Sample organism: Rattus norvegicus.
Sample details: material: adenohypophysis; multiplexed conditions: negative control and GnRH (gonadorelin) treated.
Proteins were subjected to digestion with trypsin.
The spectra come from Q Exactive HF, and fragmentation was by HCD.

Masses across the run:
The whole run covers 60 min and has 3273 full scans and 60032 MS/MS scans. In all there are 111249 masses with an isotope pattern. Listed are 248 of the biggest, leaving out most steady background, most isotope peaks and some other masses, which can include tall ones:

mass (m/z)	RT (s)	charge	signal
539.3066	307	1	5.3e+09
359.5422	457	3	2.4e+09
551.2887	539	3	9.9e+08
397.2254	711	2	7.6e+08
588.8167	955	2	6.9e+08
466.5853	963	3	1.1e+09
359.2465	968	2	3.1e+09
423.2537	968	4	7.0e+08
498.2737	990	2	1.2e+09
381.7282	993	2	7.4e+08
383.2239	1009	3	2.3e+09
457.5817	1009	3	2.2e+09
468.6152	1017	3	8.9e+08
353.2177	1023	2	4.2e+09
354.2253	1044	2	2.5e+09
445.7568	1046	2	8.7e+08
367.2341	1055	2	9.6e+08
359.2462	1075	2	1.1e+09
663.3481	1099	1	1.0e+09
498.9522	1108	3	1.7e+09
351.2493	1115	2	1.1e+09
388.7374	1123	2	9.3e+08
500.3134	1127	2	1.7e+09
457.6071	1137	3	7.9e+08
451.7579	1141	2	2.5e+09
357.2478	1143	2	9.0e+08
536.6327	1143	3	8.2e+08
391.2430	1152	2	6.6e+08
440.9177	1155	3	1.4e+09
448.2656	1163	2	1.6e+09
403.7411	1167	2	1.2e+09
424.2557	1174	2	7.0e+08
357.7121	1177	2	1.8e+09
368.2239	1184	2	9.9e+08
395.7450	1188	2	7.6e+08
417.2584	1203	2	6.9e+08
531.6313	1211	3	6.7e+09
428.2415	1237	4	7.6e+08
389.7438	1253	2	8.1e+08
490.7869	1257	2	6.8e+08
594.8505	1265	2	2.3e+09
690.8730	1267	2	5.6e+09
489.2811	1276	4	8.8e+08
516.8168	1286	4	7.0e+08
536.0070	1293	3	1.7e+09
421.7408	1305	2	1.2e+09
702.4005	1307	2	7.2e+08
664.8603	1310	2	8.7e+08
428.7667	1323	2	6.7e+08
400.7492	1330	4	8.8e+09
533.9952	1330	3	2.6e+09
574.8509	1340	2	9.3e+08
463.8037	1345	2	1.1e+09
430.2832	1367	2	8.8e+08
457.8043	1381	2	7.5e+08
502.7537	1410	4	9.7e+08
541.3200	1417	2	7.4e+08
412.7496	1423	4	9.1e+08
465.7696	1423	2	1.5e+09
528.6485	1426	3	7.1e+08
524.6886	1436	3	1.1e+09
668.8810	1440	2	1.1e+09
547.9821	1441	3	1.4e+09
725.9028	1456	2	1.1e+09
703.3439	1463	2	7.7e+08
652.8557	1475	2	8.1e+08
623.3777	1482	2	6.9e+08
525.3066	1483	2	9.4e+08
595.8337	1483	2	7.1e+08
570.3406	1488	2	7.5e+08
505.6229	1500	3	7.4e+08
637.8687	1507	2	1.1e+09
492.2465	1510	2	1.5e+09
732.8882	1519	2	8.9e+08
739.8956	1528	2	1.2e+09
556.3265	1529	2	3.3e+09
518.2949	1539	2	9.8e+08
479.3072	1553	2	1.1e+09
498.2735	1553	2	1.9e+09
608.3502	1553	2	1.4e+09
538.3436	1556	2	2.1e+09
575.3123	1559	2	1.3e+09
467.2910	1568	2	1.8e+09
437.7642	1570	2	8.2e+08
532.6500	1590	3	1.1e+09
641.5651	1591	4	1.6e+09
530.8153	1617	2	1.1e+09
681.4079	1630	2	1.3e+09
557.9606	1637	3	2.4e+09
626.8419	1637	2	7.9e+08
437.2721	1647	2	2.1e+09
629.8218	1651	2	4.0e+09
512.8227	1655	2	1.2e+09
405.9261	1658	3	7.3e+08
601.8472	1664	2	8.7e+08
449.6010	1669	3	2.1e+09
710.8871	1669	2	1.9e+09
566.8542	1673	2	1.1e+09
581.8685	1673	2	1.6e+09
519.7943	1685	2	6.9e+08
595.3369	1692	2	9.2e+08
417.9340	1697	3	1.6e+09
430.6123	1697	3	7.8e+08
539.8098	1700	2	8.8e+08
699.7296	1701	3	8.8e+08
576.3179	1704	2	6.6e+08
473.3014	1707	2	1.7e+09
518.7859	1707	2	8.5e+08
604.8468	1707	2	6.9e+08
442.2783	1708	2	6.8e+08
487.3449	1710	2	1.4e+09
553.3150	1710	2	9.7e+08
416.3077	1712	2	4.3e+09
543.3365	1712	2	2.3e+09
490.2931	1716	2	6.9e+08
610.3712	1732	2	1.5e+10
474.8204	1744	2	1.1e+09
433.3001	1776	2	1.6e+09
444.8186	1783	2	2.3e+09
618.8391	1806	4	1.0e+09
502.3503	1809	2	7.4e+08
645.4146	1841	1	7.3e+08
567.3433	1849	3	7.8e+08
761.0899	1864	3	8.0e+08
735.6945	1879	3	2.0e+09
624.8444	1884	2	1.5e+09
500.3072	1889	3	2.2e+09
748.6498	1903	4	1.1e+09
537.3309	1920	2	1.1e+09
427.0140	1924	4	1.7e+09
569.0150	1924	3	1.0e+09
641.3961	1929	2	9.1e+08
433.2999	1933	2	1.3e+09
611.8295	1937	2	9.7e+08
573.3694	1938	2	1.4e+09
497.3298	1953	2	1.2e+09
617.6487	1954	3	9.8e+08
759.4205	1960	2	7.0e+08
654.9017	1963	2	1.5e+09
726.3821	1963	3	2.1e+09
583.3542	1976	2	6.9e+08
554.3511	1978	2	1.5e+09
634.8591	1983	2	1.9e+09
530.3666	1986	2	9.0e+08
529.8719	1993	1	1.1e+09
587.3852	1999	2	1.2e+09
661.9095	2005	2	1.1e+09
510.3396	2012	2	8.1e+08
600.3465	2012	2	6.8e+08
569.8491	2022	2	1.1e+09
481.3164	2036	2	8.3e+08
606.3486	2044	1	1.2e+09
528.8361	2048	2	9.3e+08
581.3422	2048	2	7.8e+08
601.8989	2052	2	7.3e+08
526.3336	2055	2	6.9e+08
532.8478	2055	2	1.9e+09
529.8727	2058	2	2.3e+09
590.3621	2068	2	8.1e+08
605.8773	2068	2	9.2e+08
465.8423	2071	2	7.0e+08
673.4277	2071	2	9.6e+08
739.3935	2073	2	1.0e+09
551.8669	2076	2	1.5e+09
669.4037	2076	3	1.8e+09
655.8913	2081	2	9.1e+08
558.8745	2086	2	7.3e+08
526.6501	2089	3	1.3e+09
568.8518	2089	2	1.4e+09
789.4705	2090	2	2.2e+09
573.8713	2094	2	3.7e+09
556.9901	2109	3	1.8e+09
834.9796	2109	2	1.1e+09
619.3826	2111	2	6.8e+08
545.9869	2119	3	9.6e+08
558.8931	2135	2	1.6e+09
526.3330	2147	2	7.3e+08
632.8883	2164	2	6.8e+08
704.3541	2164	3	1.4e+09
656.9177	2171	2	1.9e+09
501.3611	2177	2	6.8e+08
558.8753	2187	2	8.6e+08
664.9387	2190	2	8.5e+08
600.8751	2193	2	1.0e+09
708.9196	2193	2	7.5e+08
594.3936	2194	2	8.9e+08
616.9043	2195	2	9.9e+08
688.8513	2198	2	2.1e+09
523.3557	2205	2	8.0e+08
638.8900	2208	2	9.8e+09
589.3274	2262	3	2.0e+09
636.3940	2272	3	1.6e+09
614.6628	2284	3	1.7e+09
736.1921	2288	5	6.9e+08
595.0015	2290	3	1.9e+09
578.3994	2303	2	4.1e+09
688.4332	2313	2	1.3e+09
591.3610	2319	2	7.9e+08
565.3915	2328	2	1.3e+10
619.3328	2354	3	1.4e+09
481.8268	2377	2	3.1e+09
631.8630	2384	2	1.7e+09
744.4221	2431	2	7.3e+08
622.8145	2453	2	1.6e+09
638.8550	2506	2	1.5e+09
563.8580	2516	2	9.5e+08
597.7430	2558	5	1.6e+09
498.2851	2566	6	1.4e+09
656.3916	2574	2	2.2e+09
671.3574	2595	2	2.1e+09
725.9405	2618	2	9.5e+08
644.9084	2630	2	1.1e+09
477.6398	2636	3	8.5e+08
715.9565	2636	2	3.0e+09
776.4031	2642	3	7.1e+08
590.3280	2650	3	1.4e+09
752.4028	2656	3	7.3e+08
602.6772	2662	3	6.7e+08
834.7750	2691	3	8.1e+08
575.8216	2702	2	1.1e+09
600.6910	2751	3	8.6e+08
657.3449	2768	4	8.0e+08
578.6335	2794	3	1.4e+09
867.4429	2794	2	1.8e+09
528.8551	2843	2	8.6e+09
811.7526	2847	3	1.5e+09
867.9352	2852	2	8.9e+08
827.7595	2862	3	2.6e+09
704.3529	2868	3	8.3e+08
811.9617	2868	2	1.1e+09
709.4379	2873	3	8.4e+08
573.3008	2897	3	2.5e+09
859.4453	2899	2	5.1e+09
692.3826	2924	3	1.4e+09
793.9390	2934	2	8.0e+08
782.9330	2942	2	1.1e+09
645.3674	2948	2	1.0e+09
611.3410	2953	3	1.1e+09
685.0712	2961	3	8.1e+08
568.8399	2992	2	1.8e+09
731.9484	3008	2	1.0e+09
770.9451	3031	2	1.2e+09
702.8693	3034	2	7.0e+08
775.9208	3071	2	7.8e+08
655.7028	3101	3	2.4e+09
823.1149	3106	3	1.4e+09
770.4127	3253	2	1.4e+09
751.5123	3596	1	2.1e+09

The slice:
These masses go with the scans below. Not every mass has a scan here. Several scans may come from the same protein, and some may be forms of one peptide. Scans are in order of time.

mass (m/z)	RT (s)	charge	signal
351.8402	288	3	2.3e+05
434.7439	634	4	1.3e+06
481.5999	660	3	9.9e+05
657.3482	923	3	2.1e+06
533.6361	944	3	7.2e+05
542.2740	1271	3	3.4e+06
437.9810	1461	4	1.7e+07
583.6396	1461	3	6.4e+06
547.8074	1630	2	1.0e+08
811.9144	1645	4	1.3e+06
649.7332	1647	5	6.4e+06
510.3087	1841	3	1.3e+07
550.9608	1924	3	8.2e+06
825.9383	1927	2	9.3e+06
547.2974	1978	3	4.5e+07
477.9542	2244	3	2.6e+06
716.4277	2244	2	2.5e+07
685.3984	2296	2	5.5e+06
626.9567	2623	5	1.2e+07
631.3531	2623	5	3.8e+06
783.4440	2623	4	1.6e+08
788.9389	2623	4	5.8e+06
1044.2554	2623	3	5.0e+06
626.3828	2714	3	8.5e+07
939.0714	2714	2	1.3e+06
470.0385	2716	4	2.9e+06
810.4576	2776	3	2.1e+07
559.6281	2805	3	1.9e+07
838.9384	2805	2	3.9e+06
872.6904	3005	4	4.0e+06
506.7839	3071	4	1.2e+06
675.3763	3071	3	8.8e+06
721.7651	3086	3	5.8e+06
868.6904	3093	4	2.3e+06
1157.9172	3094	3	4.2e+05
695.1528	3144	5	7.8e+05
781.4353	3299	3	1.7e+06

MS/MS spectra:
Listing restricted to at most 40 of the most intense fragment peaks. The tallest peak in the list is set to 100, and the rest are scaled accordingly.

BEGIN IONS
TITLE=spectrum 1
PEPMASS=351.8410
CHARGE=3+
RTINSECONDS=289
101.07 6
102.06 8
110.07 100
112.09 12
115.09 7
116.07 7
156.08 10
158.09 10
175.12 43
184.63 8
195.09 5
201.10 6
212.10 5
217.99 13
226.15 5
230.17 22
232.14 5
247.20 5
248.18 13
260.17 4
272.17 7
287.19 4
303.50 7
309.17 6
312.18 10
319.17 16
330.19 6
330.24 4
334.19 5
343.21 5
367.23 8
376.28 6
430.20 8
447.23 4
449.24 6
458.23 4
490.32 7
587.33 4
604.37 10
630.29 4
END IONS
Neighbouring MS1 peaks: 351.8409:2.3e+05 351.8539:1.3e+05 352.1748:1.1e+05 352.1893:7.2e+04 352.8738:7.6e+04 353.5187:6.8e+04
Fragment annotation: no assignments
Proposed peptide: unknown

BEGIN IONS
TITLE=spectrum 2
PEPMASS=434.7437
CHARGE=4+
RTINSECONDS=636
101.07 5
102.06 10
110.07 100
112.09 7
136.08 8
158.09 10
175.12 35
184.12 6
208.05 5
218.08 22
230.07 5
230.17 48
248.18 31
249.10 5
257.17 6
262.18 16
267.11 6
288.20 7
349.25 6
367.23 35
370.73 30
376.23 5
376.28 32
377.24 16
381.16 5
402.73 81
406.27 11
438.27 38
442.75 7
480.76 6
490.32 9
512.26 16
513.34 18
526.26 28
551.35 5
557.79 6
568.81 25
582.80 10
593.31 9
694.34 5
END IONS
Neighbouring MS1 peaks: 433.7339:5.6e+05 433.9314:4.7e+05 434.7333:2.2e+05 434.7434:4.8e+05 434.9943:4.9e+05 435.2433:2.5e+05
Fragment annotation:
101.07 → Q immonium
102.06 → E immonium
110.07 → H immonium
184.12 → b1²⁺
230.17 → whole tag
257.17 → y2²⁺
367.23 → b1
376.28 → y1
438.27 → b2
442.75 → y5²⁺
513.34 → y2
551.35 → b3
557.79 → y7²⁺
593.31 → y8²⁺
Proposed peptide: [+229.1629]-HAIATEDQQHK[+229.1629], high

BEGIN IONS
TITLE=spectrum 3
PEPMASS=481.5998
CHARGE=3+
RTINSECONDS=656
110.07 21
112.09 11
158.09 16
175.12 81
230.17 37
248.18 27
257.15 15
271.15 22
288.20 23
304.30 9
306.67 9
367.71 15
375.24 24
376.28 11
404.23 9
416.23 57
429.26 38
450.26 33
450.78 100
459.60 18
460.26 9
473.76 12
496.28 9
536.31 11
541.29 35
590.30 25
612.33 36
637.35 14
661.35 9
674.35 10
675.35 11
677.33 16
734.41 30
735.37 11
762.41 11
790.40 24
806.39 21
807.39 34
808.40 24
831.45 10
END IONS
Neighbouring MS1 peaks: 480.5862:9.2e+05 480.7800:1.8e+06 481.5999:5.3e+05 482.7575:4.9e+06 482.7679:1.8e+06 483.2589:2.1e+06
Fragment annotation:
110.07 → H immonium
230.17 → whole tag
271.15 → b3²⁺
306.67 → b4²⁺
367.71 → y4²⁺
376.28 → y1
404.23 → b2
416.23 → y5²⁺
536.31 → y2
541.29 → b3
612.33 → b4
637.35 → y3
734.41 → y4
Proposed peptide: [+229.1629]-SSHAPPTC[+57.0215]K[+229.1629], high

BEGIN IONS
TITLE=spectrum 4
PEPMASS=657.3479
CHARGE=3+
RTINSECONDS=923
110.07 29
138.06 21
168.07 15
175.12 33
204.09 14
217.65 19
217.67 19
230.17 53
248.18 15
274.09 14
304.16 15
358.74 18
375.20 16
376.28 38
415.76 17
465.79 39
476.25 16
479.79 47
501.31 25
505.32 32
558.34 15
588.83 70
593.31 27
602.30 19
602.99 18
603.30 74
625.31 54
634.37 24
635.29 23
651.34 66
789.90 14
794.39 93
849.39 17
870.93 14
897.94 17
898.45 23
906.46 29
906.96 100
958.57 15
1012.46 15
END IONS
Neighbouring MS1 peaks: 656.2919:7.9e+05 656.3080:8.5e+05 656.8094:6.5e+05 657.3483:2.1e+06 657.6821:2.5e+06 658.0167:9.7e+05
Fragment annotation:
230.17 → whole tag
358.74 → b2²⁺
376.28 → y1
415.76 → b3²⁺
479.79 → b4²⁺
505.32 → y2
588.83 → b5²⁺
634.37 → y3
651.34 → precursor-H2O³⁺
794.39 → y4
958.57 → b4
1012.46 → y5
Proposed peptide: [+229.1629]-K[+229.1629]ENQW[+31.9898]C[+57.0215]EEK[+229.1629], fairly high

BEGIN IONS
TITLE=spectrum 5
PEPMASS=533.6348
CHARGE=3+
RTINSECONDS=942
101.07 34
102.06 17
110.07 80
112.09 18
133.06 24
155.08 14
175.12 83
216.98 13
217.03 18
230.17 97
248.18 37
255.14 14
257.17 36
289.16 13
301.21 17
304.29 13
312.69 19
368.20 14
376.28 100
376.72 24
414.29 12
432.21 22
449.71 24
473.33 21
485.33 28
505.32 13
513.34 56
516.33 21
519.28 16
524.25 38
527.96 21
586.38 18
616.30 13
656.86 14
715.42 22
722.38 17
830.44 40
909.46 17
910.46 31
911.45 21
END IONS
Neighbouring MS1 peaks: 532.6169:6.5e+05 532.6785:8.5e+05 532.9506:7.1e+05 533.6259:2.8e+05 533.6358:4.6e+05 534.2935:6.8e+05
Against scan 2, the neutral mass is about 137.06 Da lighter. Recurring here: scan 2's y1, y2 and y2²⁺. Moved by the same mass: scan 2's b2 to 301.21 (b1 here), b3 to 414.29 (b2 here).
Fragment annotation:
101.07 → Q immonium
102.06 → E immonium
110.07 → H immonium
230.17 → whole tag
257.17 → y2²⁺
301.21 → b1
312.69 → y3-NH3²⁺
376.28 → y1
376.72 → y4-NH3²⁺
414.29 → b2
485.33 → b3
513.34 → y2
527.96 → precursor-NH3³⁺
586.38 → b4
715.42 → b5
830.44 → b6
Proposed peptide: [+229.1629]-AIATEDQQHK[+229.1629], high

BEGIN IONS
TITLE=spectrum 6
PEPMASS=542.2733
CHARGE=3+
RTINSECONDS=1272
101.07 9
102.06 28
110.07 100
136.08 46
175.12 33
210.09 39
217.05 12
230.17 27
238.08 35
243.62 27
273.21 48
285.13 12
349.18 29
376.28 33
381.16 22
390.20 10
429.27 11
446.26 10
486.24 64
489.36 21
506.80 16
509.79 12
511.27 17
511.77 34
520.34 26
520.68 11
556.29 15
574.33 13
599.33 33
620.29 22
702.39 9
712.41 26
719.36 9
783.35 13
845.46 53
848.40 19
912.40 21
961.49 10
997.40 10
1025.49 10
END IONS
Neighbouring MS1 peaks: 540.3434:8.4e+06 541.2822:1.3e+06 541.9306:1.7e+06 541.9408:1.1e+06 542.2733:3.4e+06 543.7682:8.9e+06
Fragment annotation:
102.06 → E immonium
110.07 → H immonium
136.08 → Y immonium
175.12 → y1
230.17 → whole tag
243.62 → y4²⁺
349.18 → y3
486.24 → y4
556.29 → b3-CH4SO
599.33 → y5
620.29 → b3
712.41 → y6
719.36 → b4-CH4SO
783.35 → b4
848.40 → b5-CH4SO
912.40 → b5
961.49 → b6-CH4SO
1025.49 → b6
Proposed peptide: [+229.1629]-M[+15.9949]ENYELIHSSR as its M+1 isotope, high

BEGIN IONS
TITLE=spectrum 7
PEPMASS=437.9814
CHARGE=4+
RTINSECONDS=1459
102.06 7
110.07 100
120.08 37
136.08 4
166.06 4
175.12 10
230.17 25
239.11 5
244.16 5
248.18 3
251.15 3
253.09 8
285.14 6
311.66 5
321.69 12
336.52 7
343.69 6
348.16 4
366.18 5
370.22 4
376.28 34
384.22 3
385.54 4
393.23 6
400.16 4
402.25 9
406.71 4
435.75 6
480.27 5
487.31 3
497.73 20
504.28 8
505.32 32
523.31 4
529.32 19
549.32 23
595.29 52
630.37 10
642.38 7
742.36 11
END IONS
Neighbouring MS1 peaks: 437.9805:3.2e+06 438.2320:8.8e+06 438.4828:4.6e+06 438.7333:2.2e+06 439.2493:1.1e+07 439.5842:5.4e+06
Fragment annotation:
102.06 → E immonium
110.07 → H immonium
120.08 → F immonium
136.08 → Y immonium
230.17 → whole tag
244.16 → y2-H2O²⁺
251.15 → LH internal
253.09 → HD internal
285.14 → FH internal
321.69 → y3²⁺
336.52 → y6³⁺
366.18 → HDL internal
376.28 → y1
385.54 → y7³⁺
393.23 → b1
400.16 → DFH internal
435.75 → y5²⁺
480.27 → b2
487.31 → y2-H2O
497.73 → b6²⁺
504.28 → y6²⁺
505.32 → y2
595.29 → b3
642.38 → y3
742.36 → b4
Proposed peptide: [+229.1629]-YSDFHDLHEK[+229.1629], high

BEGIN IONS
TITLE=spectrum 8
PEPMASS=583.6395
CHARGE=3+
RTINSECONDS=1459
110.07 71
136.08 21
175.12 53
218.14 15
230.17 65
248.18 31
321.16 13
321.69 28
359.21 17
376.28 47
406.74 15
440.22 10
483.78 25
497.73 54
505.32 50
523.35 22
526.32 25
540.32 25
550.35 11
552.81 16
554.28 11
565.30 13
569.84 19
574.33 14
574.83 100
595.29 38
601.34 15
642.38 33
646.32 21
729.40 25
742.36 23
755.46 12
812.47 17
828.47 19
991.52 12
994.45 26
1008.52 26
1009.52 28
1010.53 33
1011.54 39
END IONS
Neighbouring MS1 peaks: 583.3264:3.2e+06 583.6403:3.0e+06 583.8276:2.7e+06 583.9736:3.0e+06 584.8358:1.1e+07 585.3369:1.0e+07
Same neutral mass as scan 7, in a different charge state and at about the same time. The peaks in common include that scan's b3, b4, b6²⁺, y1, y2, y3 and y3²⁺.
Fragment annotation:
110.07 → H immonium
136.08 → Y immonium
230.17 → whole tag
321.69 → y3²⁺
376.28 → y1
440.22 → b5²⁺
497.73 → b6²⁺
505.32 → y2
595.29 → b3
642.38 → y3
742.36 → b4
755.46 → y4
994.45 → b6
Proposed peptide: [+229.1629]-YSDFHDLHEK[+229.1629], high

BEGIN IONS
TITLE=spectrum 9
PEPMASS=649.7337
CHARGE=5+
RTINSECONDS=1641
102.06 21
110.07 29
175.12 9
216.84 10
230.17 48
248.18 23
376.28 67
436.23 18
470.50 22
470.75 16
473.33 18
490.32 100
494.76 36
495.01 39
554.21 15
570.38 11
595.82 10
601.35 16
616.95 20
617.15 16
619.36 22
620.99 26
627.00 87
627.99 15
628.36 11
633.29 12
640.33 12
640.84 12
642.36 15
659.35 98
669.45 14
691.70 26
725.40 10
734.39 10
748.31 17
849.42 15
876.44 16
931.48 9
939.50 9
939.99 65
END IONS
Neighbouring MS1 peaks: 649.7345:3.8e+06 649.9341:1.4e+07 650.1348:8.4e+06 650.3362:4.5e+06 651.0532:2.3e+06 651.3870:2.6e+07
Fragment annotation:
102.06 → E immonium
110.07 → H immonium
230.17 → whole tag
376.28 → y1
490.32 → y2
554.21 → PPEDD internal
570.38 → b3
601.35 → y3-H2O
619.36 → y3
627.00 → b11³⁺
633.29 → PPPPED internal
659.35 → b12³⁺
691.70 → b13³⁺
734.39 → y4
849.42 → y5
931.48 → b11-NH3²⁺
939.99 → b11²⁺
Proposed peptide: [+229.1629]-VIQWC[+57.0215]THHK[+229.1629]DDPPPPEDDENK[+229.1629], fairly high

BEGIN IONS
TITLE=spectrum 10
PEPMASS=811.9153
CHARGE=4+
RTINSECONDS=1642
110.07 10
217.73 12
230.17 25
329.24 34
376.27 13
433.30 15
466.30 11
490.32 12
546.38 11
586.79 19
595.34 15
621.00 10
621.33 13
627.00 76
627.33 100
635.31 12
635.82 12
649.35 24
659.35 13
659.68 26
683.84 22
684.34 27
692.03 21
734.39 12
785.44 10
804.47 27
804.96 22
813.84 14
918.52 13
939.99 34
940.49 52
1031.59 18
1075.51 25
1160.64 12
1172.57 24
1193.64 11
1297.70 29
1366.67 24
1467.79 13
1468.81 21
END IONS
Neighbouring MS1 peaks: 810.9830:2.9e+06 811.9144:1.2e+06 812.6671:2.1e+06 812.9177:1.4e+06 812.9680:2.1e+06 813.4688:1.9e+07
Same neutral mass as scan 9, in a different charge state and at about the same time. Recurring here: that scan's b11²⁺, b11³⁺, b12³⁺, y1, y2 and y4.
Fragment annotation:
110.07 → H immonium
230.17 → whole tag
329.24 → b1
376.27 → y1
490.32 → y2
586.79 → y8²⁺
627.00 → b11³⁺
627.33 → b11³⁺ M+1
635.31 → y9²⁺
659.35 → b12³⁺
659.68 → b12³⁺ M+1
683.84 → y10²⁺
684.34 → y10²⁺ M+1
734.39 → y4
939.99 → b11²⁺
940.49 → b11²⁺ M+1
1075.51 → y7
1172.57 → y8
1366.67 → y10
Proposed peptide: [+229.1629]-VIQWC[+57.0215]THHK[+229.1629]DDPPPPEDDENK[+229.1629], fairly high

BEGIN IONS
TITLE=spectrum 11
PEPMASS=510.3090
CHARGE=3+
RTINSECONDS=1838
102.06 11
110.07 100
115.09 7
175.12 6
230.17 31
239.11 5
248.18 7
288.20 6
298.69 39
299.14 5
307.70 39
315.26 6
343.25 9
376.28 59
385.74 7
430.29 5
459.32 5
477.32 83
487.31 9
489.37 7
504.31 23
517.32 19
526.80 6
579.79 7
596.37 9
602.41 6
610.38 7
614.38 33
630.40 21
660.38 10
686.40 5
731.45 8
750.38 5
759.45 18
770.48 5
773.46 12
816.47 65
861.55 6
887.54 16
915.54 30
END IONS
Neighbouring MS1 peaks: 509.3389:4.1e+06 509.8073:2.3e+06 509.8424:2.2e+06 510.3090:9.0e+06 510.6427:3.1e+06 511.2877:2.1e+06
Fragment annotation:
102.06 → E immonium
110.07 → H immonium
230.17 → whole tag
239.11 → HT internal
298.69 → y3-H2O²⁺
307.70 → y3²⁺
315.26 → a1
343.25 → b1
376.28 → y1
385.74 → y5²⁺
430.29 → b2
459.32 → y2-H2O
477.32 → y2
504.31 → precursor-H2O³⁺
517.32 → b3
526.80 → b8²⁺
596.37 → y3-H2O
602.41 → a4
614.38 → y3
630.40 → b4
731.45 → a5
759.45 → b5
770.48 → y5
816.47 → b6
887.54 → a7
915.54 → b7
Proposed peptide: [+229.1629]-LSSLEGVHTK[+229.1629], high

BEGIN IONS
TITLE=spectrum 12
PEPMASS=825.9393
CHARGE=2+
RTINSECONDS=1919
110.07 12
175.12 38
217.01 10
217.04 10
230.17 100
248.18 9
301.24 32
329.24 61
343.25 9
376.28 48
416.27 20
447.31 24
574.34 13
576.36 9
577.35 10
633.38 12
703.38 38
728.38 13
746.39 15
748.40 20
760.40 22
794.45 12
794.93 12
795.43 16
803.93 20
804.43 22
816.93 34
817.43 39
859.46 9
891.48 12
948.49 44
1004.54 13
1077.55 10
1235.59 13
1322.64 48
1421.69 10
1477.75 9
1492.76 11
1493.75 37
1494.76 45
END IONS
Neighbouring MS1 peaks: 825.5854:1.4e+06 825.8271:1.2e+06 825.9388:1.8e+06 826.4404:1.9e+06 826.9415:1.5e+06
Fragment annotation:
175.12 → y1
230.17 → whole tag
301.24 → a1
329.24 → b1
416.27 → b2
574.34 → b4
703.38 → b5
760.40 → b6
816.93 → precursor-H2O²⁺
817.43 → precursor-NH3²⁺
891.48 → y8
948.49 → y9
1004.54 → b8
1077.55 → y10
1235.59 → y12
1322.64 → y13
Proposed peptide: [+229.1629]-VSGTEGPFGTSNIR, high

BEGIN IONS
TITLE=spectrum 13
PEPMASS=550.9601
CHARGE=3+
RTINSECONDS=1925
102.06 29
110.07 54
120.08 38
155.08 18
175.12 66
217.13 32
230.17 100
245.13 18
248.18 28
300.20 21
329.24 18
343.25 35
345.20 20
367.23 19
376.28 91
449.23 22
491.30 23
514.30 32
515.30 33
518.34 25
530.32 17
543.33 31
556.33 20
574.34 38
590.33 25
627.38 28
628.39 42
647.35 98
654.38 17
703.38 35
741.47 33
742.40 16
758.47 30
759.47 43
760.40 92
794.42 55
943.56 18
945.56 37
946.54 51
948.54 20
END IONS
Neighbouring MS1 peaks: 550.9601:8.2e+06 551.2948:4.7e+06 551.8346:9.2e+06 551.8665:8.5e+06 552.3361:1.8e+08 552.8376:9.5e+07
Same neutral mass as scan 12, at another charge and at about the same time. The peaks in common include scan 12's b1, b4, b5, b6 and y1.
Fragment annotation:
102.06 → E immonium
120.08 → F immonium
175.12 → y1
230.17 → whole tag
329.24 → b1
556.33 → b4-H2O
574.34 → b4
590.33 → y5
647.35 → y6
703.38 → b5
742.40 → b6-H2O
760.40 → b6
794.42 → y7
Proposed peptide: [+229.1629]-VSGTEGPFGTSNIR, high

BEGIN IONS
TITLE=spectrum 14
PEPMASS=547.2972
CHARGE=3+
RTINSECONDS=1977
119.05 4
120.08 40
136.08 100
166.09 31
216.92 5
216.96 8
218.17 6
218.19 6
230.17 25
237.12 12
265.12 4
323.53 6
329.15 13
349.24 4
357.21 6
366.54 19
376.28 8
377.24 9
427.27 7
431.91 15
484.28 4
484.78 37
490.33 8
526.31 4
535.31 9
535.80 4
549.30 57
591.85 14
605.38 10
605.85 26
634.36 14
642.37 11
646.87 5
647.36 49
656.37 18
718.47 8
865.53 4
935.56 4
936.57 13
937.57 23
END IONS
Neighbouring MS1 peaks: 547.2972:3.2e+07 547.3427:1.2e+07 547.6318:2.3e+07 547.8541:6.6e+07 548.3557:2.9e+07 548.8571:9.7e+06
Fragment annotation:
120.08 → F immonium
136.08 → Y immonium
166.09 → y1
230.17 → whole tag
237.12 → TY-CO internal
265.12 → TY internal
329.15 → y2
427.27 → b3²⁺
484.78 → b4²⁺
549.30 → b5²⁺
605.85 → b6²⁺
647.36 → b7-H2O²⁺
656.37 → b7²⁺
Proposed peptide: [+229.1629]-EK[+229.1629]HDELTYF, high

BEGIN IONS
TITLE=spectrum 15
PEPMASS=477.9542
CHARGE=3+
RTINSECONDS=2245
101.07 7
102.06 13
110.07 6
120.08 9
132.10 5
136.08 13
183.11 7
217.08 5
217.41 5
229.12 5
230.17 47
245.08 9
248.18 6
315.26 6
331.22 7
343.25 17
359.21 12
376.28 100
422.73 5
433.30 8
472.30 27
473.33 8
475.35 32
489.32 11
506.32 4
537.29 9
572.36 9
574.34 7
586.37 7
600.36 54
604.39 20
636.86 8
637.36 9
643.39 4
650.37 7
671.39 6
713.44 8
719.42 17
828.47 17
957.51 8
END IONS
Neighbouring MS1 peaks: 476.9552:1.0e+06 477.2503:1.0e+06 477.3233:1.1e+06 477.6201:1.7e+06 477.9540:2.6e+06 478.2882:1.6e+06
Fragment annotation:
101.07 → Q immonium
102.06 → E immonium
217.08 → DE-CO internal
229.12 → LD internal
230.17 → whole tag
245.08 → DE internal
315.26 → a1
343.25 → b1
376.28 → y1
472.30 → b2
475.35 → y2
572.36 → a3
586.37 → y3-H2O
600.36 → b3
604.39 → y3
713.44 → b4
719.42 → y4
828.47 → b5
957.51 → b6
Proposed peptide: [+229.1629]-IEQLDEVK[+229.1629], high

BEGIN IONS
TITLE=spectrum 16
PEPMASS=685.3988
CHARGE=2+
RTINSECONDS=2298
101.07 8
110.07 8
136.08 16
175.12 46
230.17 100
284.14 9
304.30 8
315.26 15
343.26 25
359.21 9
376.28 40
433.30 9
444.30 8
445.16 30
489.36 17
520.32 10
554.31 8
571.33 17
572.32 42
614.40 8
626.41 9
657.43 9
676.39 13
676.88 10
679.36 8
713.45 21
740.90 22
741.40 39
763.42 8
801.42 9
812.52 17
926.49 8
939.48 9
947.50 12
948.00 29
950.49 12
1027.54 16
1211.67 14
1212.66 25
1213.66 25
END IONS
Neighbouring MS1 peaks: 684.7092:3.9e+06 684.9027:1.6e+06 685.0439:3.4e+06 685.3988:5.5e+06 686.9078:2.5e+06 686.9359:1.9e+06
Fragment annotation:
136.08 → Y immonium
230.17 → whole tag
315.26 → a1
343.26 → b1
376.28 → y1
444.30 → b2
676.39 → y3
676.88 → precursor-NH3²⁺
763.42 → y4
926.49 → y5
1027.54 → y6
Proposed peptide: [+229.1629]-LTYSNWK[+229.1629], high

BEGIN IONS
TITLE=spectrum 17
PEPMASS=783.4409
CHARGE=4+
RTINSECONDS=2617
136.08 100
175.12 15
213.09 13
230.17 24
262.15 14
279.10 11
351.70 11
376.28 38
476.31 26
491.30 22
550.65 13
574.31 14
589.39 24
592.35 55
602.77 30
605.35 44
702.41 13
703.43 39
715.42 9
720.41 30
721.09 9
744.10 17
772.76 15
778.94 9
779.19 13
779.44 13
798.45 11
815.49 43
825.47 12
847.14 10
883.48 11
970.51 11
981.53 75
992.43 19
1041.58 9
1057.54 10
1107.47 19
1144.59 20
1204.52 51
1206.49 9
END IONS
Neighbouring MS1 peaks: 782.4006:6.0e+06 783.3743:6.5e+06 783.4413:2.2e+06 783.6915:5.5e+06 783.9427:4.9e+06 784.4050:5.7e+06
Fragment annotation:
136.08 → Y immonium
230.17 → whole tag
351.70 → y4-H2O²⁺
376.28 → y1
476.31 → b2
491.30 → y2
550.65 → b10³⁺
592.35 → y3
605.35 → b3
702.41 → b4
720.41 → y4
721.09 → b15³⁺
772.76 → y16³⁺
778.94 → precursor-H2O⁴⁺
779.19 → precursor-NH3⁴⁺
779.44 → precursor-NH3⁴⁺ M+1
815.49 → b5
825.47 → b10²⁺
847.14 → b18³⁺
883.48 → y5
970.51 → y6
1041.58 → y14²⁺
1057.54 → y7
Proposed peptide: [+229.1629]-VFEPLPHENK[+229.1629]PLTLSSYQTDK[+229.1629], high

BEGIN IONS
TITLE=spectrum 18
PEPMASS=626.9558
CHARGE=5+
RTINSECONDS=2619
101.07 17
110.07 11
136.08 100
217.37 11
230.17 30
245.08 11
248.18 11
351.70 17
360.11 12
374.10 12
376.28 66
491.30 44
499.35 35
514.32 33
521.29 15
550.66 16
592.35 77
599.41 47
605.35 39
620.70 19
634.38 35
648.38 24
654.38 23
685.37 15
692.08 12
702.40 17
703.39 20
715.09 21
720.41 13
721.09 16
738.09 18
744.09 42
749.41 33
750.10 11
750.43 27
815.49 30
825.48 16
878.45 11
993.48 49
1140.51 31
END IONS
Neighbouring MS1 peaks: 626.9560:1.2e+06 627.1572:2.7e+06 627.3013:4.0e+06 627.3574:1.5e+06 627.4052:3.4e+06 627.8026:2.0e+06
The same neutral mass as scan 17, in a different charge state and at about the same time. Shared peaks include scan 17's b5, b10²⁺, b10³⁺, b15³⁺, y1, y2, y3 and y4.
Fragment annotation:
101.07 → Q immonium
110.07 → H immonium
136.08 → Y immonium
230.17 → whole tag
351.70 → y4-H2O²⁺
376.28 → y1
491.30 → y2
550.66 → b10³⁺
592.35 → y3
605.35 → b3
620.70 → b12³⁺
654.38 → b13³⁺
692.08 → b14³⁺
702.40 → b4
703.39 → y4-NH3
720.41 → y4
721.09 → b15³⁺
750.10 → b16³⁺
750.43 → b16³⁺ M+1
815.49 → b5
825.48 → b10²⁺
Proposed peptide: [+229.1629]-VFEPLPHENK[+229.1629]PLTLSSYQTDK[+229.1629], high

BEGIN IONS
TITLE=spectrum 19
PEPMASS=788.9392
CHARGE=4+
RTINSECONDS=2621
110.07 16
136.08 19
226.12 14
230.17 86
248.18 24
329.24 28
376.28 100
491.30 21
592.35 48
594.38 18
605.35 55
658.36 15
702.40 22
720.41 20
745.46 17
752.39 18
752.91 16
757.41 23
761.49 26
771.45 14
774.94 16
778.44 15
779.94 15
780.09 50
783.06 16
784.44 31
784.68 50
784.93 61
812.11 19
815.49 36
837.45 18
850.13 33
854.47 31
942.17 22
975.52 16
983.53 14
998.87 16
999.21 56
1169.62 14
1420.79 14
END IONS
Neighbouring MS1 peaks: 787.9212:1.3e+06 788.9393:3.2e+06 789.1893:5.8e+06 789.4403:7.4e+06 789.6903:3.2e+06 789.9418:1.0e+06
Fragment annotation:
110.07 → H immonium
136.08 → Y immonium
230.17 → whole tag
329.24 → b1
376.28 → y1
491.30 → y2
592.35 → y3
605.35 → b3
702.40 → b4
720.41 → y4
780.09 → y16³⁺
784.44 → precursor-H2O⁴⁺
784.68 → precursor-NH3⁴⁺
784.93 → precursor-NH3⁴⁺ M+1
815.49 → b5
850.13 → y18³⁺
854.47 → b18³⁺
942.17 → y20³⁺
1169.62 → y16²⁺
Proposed peptide: [+229.1629]-VFEPLPHENK[+229.1629]PLTLSSYQTDK[+229.1629] and a sodium ion in place of a proton (+21.982 Da), position not fixed by the fragments, low

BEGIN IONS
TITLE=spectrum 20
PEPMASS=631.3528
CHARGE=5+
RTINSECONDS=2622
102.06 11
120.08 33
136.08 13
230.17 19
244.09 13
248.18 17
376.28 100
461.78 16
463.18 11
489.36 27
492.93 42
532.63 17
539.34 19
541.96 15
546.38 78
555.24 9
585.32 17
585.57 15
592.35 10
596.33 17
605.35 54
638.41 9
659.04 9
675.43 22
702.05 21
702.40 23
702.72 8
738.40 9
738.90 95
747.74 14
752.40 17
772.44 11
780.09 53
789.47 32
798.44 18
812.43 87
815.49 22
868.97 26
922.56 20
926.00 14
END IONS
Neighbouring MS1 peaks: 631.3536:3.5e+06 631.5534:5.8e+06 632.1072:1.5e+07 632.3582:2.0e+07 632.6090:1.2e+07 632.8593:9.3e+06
Fragment annotation: no assignments
Proposed peptide: not identified

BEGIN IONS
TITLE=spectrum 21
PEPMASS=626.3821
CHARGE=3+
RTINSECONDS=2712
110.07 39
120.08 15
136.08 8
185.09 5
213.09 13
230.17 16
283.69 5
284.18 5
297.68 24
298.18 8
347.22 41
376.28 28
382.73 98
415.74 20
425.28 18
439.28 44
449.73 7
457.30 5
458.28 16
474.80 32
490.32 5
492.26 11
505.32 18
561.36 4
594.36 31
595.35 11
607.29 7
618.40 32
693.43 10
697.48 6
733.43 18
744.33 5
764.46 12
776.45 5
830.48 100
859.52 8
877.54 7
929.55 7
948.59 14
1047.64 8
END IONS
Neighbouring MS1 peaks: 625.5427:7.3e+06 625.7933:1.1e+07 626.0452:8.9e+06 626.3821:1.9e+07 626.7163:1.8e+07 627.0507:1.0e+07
Fragment annotation:
110.07 → H immonium
185.09 → PD-CO internal
213.09 → PD internal
230.17 → whole tag
297.68 → b3²⁺
347.22 → b4²⁺
376.28 → y1
382.73 → b5²⁺
415.74 → y5²⁺
439.28 → b6²⁺
457.30 → b2
474.80 → b7²⁺
505.32 → y2
594.36 → b3
618.40 → y3
693.43 → b4
733.43 → y4
764.46 → b5
830.48 → y5
877.54 → b6
929.55 → y6
948.59 → b7
1047.64 → b8
Proposed peptide: [+229.1629]-LNHVAIAVPDLEK[+229.1629], high

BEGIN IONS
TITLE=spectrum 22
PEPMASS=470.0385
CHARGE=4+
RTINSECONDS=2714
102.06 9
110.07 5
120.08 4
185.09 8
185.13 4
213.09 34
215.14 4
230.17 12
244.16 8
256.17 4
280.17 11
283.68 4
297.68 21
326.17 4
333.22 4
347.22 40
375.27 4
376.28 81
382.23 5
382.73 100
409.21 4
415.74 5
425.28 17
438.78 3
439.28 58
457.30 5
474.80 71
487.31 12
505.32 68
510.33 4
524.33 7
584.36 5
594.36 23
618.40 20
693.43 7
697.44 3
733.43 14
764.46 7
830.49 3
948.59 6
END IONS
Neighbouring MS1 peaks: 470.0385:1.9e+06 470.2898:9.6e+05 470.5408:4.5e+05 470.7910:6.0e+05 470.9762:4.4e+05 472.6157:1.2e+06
The same neutral mass as scan 21, at another charge and at about the same time. The peaks in common include that scan's b7, b7²⁺, y1, y2, y3, y4, y5 and y5²⁺.
Fragment annotation:
102.06 → E immonium
110.07 → H immonium
185.09 → PD-CO internal
185.13 → AI internal
213.09 → PD internal
230.17 → whole tag
244.16 → y2-H2O²⁺
256.17 → AIA internal
297.68 → b3²⁺
326.17 → PDL internal
347.22 → b4²⁺
376.28 → y1
382.73 → b5²⁺
415.74 → y5²⁺
439.28 → b6²⁺
457.30 → b2
474.80 → b7²⁺
487.31 → y2-H2O
505.32 → y2
524.33 → b8²⁺
594.36 → b3
618.40 → y3
693.43 → b4
733.43 → y4
764.46 → b5
830.49 → y5
948.59 → b7
Proposed peptide: [+229.1629]-LNHVAIAVPDLEK[+229.1629], high

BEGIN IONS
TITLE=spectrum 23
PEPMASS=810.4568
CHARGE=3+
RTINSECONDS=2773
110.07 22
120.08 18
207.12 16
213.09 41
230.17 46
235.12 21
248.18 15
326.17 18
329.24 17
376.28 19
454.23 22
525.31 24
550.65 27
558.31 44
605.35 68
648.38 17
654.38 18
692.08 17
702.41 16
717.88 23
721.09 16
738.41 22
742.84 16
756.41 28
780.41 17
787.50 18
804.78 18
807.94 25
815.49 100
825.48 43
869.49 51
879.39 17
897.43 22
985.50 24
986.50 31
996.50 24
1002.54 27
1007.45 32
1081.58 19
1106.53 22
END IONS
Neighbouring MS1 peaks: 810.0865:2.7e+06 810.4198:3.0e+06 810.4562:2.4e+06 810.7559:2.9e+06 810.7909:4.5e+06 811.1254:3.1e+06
Against scan 17, the neutral mass is about 701.39 Da lighter. Shared peaks include that scan's b3, b4, b5 and b10²⁺.
Fragment annotation:
110.07 → H immonium
120.08 → F immonium
230.17 → whole tag
329.24 → b1
525.31 → b7²⁺
605.35 → b3
702.41 → b4
780.41 → y7
787.50 → a5
804.78 → precursor-NH3³⁺
807.94 → y12²⁺
815.49 → b5
825.48 → b10²⁺
Proposed peptide: [+229.1629]-VFEPLPHENK[+229.1629]PLTLSSY, fairly high

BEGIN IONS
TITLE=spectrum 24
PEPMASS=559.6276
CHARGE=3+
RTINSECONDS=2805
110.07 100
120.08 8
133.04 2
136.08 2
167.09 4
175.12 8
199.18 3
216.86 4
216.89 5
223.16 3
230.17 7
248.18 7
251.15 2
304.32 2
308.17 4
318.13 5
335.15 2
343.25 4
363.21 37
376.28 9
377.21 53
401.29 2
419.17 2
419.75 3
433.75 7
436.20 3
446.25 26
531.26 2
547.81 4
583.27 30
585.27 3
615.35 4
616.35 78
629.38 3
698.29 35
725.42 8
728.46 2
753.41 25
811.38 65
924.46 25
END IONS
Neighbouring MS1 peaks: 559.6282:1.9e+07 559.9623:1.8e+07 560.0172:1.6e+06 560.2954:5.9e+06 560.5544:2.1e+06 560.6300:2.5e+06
Fragment annotation:
110.07 → H immonium
120.08 → F immonium
133.04 → C(cam) immonium
175.12 → y1
223.16 → HI-CO internal
230.17 → whole tag
251.15 → HI internal
308.17 → LGH internal
318.13 → y2-NH3
335.15 → y2
377.21 → b5²⁺
419.17 → y3-NH3
433.75 → b6²⁺
436.20 → y3
446.25 → b2
531.26 → y8²⁺
547.81 → b8²⁺
583.27 → y4
616.35 → b4
698.29 → y5
725.42 → a5
753.41 → b5
811.38 → y6
924.46 → y7
Proposed peptide: [+229.1629]-TDLGHILDFTC[+57.0215]R, high

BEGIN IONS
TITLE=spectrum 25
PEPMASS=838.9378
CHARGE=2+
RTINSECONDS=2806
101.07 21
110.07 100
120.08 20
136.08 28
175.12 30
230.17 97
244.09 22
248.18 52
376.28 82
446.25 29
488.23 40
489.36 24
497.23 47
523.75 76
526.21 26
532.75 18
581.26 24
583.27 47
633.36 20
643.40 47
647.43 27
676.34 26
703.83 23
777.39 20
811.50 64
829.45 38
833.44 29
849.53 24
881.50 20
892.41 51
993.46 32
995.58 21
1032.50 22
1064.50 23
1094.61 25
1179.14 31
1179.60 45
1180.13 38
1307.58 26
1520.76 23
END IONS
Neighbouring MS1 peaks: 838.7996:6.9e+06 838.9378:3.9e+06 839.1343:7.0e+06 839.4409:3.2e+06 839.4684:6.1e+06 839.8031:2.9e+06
The same neutral mass as scan 24, at another charge and at about the same time. The peaks in common include scan 24's b2, y1 and y4.
Fragment annotation:
110.07 → H immonium
120.08 → F immonium
175.12 → y1
230.17 → whole tag
446.25 → b2
583.27 → y4
1094.61 → b8
Proposed peptide: [+229.1629]-TDLGHILDFTC[+57.0215]R, fairly high

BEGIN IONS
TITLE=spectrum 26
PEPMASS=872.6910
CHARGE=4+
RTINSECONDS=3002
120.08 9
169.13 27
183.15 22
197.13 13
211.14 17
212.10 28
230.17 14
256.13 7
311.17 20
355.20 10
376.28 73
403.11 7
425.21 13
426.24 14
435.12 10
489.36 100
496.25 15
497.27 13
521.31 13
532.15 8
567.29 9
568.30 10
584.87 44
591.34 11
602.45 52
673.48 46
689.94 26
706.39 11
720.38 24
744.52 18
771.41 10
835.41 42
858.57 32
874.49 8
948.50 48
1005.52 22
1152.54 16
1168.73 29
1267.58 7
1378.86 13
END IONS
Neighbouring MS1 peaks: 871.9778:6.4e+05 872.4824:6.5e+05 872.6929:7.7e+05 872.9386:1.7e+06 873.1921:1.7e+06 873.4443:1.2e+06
Fragment annotation:
169.13 → PV-CO internal
183.15 → PL-CO internal
197.13 → PV internal
211.14 → PL internal
212.10 → PN internal
230.17 → whole tag
311.17 → PNV internal
376.28 → y1
403.11 → GDDD internal
425.21 → PNVN internal
435.12 → GM[+15.9949]DD internal
489.36 → y2
496.25 → PNVNA internal
521.31 → PLPNV internal
567.29 → PNVNAA internal
584.87 → y9²⁺
591.34 → b3
602.45 → y3
673.48 → y4
689.94 → y11²⁺
720.38 → b4
744.52 → y5
771.41 → b5-CH4SO
835.41 → b5
858.57 → y6
948.50 → b6
1005.52 → b7
1152.54 → b8
1168.73 → y9
1267.58 → b9
1378.86 → y11
Proposed peptide: [+229.1629]-TM[+15.9949]LEDLGM[+15.9949]DDEGDDDPVPLPNVNAAILK[+229.1629], high

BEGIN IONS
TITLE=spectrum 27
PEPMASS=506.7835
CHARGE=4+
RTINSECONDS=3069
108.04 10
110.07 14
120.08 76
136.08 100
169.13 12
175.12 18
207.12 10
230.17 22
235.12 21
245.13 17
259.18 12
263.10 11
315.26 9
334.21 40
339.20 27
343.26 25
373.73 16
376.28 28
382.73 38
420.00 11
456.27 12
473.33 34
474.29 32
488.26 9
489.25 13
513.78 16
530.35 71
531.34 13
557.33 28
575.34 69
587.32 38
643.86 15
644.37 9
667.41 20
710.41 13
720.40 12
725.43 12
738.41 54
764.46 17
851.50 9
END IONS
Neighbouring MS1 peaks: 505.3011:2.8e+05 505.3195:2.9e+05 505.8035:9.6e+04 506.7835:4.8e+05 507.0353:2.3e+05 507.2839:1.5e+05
Fragment annotation:
110.07 → H immonium
120.08 → F immonium
136.08 → Y immonium
230.17 → whole tag
263.10 → FD internal
315.26 → a1
334.21 → y4²⁺
343.26 → b1
376.28 → y1
382.73 → y5²⁺
456.27 → y6²⁺
473.33 → y2
474.29 → b2
513.78 → y7²⁺
530.35 → y3
557.33 → b3-H2O
575.34 → b3
587.32 → y8²⁺
643.86 → y9²⁺
667.41 → y4
710.41 → a4
720.40 → b4-H2O
738.41 → b4
764.46 → y5
851.50 → b5
Proposed peptide: [+229.1629]-IMTYLFDFPHGPK[+229.1629], high

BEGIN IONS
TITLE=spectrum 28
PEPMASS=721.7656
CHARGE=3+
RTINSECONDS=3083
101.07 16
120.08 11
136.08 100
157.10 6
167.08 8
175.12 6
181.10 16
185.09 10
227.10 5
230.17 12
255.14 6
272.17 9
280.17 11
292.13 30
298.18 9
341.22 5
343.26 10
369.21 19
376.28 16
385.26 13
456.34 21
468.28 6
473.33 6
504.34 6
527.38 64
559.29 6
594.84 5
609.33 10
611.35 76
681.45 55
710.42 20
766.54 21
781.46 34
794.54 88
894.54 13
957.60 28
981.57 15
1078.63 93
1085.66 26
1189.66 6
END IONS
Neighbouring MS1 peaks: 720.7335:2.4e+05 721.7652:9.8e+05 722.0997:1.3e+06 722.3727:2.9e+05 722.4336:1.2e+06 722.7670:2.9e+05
Fragment annotation:
101.07 → Q immonium
136.08 → Y immonium
157.10 → PS-CO internal
167.08 → PS-H2O internal
175.12 → y1
185.09 → PS internal
227.10 → PE internal
230.17 → whole tag
255.14 → y2-NH3
272.17 → y2
280.17 → PSL-H2O internal
292.13 → YQ internal
298.18 → PSL internal
343.26 → b1
369.21 → PSLA internal
385.26 → y3
456.34 → b2
468.28 → PSLAV internal
527.38 → b3
559.29 → PGIYQ internal
594.84 → y11-H2O²⁺
611.35 → y5
681.45 → b5
710.42 → y6
766.54 → a6
781.46 → y7
794.54 → b6
894.54 → y8
957.60 → b7
981.57 → y9
1078.63 → y10
1085.66 → b8
1189.66 → y11-NH3
Proposed peptide: [+229.1629]-LLAPGIYQPSLAVPELPR, high

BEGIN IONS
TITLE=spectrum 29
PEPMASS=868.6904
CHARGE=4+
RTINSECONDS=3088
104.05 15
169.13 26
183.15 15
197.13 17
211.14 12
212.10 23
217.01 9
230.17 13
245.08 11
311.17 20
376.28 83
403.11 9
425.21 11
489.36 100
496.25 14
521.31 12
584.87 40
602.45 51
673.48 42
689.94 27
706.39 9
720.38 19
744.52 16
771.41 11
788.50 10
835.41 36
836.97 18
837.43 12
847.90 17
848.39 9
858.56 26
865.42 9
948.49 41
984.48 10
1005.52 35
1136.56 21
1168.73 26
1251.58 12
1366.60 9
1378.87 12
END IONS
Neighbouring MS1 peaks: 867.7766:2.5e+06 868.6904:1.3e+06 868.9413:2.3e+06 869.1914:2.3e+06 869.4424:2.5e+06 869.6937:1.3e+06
Compared with scan 26, the neutral mass is about 16.00 Da lighter. Shared peaks include scan 26's y3, y4, y5, y6, y9, y9²⁺, y11 and y11²⁺. Shifted by that mass: that scan's b8 to 1136.56, b9 to 1251.58.
Fragment annotation:
104.05 → M immonium
169.13 → PV-CO internal
183.15 → PL-CO internal
197.13 → PV internal
211.14 → PL internal
212.10 → PN internal
230.17 → whole tag
245.08 → ED internal
311.17 → PNV internal
376.28 → y1
403.11 → GDDD internal
425.21 → PNVN internal
489.36 → y2
496.25 → PNVNA internal
521.31 → PLPNV internal
584.87 → y9²⁺
602.45 → y3
673.48 → y4
689.94 → y11²⁺
720.38 → b4
744.52 → y5
771.41 → b5-CH4SO
835.41 → b5
858.56 → y6
948.49 → b6
1005.52 → b7
1136.56 → b8
1168.73 → y9
1251.58 → b9
1366.60 → b10
1378.87 → y11
Proposed peptide: [+229.1629]-TM[+15.9949]LEDLGMDDEGDDDPVPLPNVNAAILK[+229.1629], high

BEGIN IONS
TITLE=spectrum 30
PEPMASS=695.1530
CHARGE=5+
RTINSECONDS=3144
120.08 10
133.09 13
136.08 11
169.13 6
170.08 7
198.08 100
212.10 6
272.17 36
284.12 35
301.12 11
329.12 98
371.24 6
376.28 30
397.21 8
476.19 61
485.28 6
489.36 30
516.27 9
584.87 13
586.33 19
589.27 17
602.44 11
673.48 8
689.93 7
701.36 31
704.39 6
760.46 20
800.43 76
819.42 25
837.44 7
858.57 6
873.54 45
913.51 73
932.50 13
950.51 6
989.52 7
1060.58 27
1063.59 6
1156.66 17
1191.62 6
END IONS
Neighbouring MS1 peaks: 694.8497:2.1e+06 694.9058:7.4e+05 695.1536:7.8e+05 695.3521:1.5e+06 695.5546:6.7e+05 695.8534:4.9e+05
The same neutral mass as scan 29, at another charge. A modification may sit on another residue here, which would move the fragments between the two sites. Recurring here: scan 29's y1, y2, y3, y4, y6, y9²⁺ and y11²⁺.
Fragment annotation:
376.28 → y1
489.36 → y2
584.87 → y9²⁺
602.44 → y3
673.48 → y4
689.93 → y11²⁺
704.39 → b4
819.42 → b5
858.57 → y6
932.50 → b6
989.52 → b7
Proposed peptide: [+229.1629]-TMLEDLGM[+15.9949]DDEGDDDPVPLPNVNAAILK[+229.1629], fairly high

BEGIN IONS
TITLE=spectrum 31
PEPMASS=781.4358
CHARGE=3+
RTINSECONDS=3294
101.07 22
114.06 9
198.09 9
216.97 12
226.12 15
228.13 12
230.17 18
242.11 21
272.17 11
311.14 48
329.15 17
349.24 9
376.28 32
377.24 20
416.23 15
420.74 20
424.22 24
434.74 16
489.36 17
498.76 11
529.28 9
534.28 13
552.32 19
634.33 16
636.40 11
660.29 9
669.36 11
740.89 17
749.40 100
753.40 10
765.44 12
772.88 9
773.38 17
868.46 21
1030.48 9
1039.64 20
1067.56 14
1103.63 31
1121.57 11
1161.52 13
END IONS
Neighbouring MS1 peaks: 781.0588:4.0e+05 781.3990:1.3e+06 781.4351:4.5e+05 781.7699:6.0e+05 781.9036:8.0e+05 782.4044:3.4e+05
Fragment annotation:
101.07 → Q immonium
114.06 → b1
230.17 → whole tag
242.11 → b2
311.14 → b3-H2O
329.15 → b3
376.28 → y1
424.22 → b4-H2O
489.36 → y2
552.32 → y7²⁺
636.40 → y3
669.36 → b6
765.44 → y4
1039.64 → y7-CH4SO
1103.63 → y7
Proposed peptide: [+42.0106]-AQSINITELNLPQLEM[+15.9949]LK[+229.1629], high

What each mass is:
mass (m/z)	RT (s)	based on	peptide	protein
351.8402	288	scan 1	unknown	-
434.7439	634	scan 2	[+229.1629]-HAIATEDQQHK[+229.1629]	Mtor
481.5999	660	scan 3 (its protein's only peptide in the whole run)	[+229.1629]-SSHAPPTC[+57.0215]K[+229.1629]	Rnf214 (rests on one peptide)
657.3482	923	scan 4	[+229.1629]-K[+229.1629]ENQW[+31.9898]C[+57.0215]EEK[+229.1629]	Skp1
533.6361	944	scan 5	[+229.1629]-AIATEDQQHK[+229.1629]	Mtor
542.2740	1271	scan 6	[+229.1629]-M[+15.9949]ENYELIHSSR as its M+1 isotope	Nisch
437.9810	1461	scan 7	[+229.1629]-YSDFHDLHEK[+229.1629]	Nisch
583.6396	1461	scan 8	[+229.1629]-YSDFHDLHEK[+229.1629]	Nisch
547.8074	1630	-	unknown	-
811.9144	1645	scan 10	[+229.1629]-VIQWC[+57.0215]THHK[+229.1629]DDPPPPEDDENK[+229.1629]	Skp1
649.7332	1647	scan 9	[+229.1629]-VIQWC[+57.0215]THHK[+229.1629]DDPPPPEDDENK[+229.1629]	Skp1
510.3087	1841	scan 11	[+229.1629]-LSSLEGVHTK[+229.1629]	Nisch
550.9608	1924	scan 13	[+229.1629]-VSGTEGPFGTSNIR	Nisch
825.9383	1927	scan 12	[+229.1629]-VSGTEGPFGTSNIR	Nisch
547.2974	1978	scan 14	[+229.1629]-EK[+229.1629]HDELTYF	Cstb
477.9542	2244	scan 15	[+229.1629]-IEQLDEVK[+229.1629]	Nisch
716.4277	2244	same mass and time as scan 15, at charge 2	[+229.1629]-IEQLDEVK[+229.1629]	Nisch
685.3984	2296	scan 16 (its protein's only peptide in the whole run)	[+229.1629]-LTYSNWK[+229.1629]	Mbl1 (rests on one peptide)
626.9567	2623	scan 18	[+229.1629]-VFEPLPHENK[+229.1629]PLTLSSYQTDK[+229.1629]	Cstb
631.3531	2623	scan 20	unknown	-
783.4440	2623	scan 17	[+229.1629]-VFEPLPHENK[+229.1629]PLTLSSYQTDK[+229.1629]	Cstb
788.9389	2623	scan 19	[+229.1629]-VFEPLPHENK[+229.1629]PLTLSSYQTDK[+229.1629] and a sodium ion in place of a proton (+21.982 Da), position not fixed by the fragments (only a guess)	Cstb, if the peptide is right
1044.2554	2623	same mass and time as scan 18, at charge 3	[+229.1629]-VFEPLPHENK[+229.1629]PLTLSSYQTDK[+229.1629]	Cstb
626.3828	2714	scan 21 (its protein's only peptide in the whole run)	[+229.1629]-LNHVAIAVPDLEK[+229.1629]	Mcee (rests on one peptide)
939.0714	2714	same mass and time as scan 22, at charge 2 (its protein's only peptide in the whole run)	[+229.1629]-LNHVAIAVPDLEK[+229.1629]	Mcee (rests on one peptide)
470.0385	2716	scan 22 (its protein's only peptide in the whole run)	[+229.1629]-LNHVAIAVPDLEK[+229.1629]	Mcee (rests on one peptide)
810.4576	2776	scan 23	[+229.1629]-VFEPLPHENK[+229.1629]PLTLSSY	Cstb
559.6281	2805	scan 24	[+229.1629]-TDLGHILDFTC[+57.0215]R	Nisch
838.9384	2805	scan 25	[+229.1629]-TDLGHILDFTC[+57.0215]R	Nisch
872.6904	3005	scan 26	[+229.1629]-TM[+15.9949]LEDLGM[+15.9949]DDEGDDDPVPLPNVNAAILK[+229.1629]	Skp1
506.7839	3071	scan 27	[+229.1629]-IMTYLFDFPHGPK[+229.1629]	Nt5c2
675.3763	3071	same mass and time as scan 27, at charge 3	[+229.1629]-IMTYLFDFPHGPK[+229.1629]	Nt5c2
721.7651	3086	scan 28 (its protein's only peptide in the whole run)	[+229.1629]-LLAPGIYQPSLAVPELPR	Nudt8 (rests on one peptide)
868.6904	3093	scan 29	[+229.1629]-TM[+15.9949]LEDLGMDDEGDDDPVPLPNVNAAILK[+229.1629]	Skp1
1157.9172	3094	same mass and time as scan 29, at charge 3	[+229.1629]-TM[+15.9949]LEDLGMDDEGDDDPVPLPNVNAAILK[+229.1629]	Skp1
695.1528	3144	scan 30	[+229.1629]-TMLEDLGM[+15.9949]DDEGDDDPVPLPNVNAAILK[+229.1629]	Skp1
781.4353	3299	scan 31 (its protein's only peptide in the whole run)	[+42.0106]-AQSINITELNLPQLEM[+15.9949]LK[+229.1629]	Pfdn5 (rests on one peptide)

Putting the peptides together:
- Scans 2 and 5: 2 peptides of Serine/threonine-protein kinase mTOR (Mtor, P42346). These scans cover residues 1730-1740 of its 2549 residues.
- Scans 4, 9, 10, 26, 29 and 30: 3 peptides of S-phase kinase-associated protein 1 (Skp1, Q6PEC4). These scans cover residues 29-56, 58-78 and 155-163 of its 163 residues.
- Scans 6, 7, 8, 11, 12, 13, 15, 24 and 25: 6 peptides of Nischarin (Nisch, Q4G017). These scans cover residues 51-60, 176-187, 193-206, 345-354, 390-397 and 1302-1312 of its 1502 residues.
- Scans 14, 17, 18 and 23: 3 peptides of Cystatin-B (Cstb, P01041). These scans cover residues 69-98 of its 98 residues. Scan 19 may belong here too.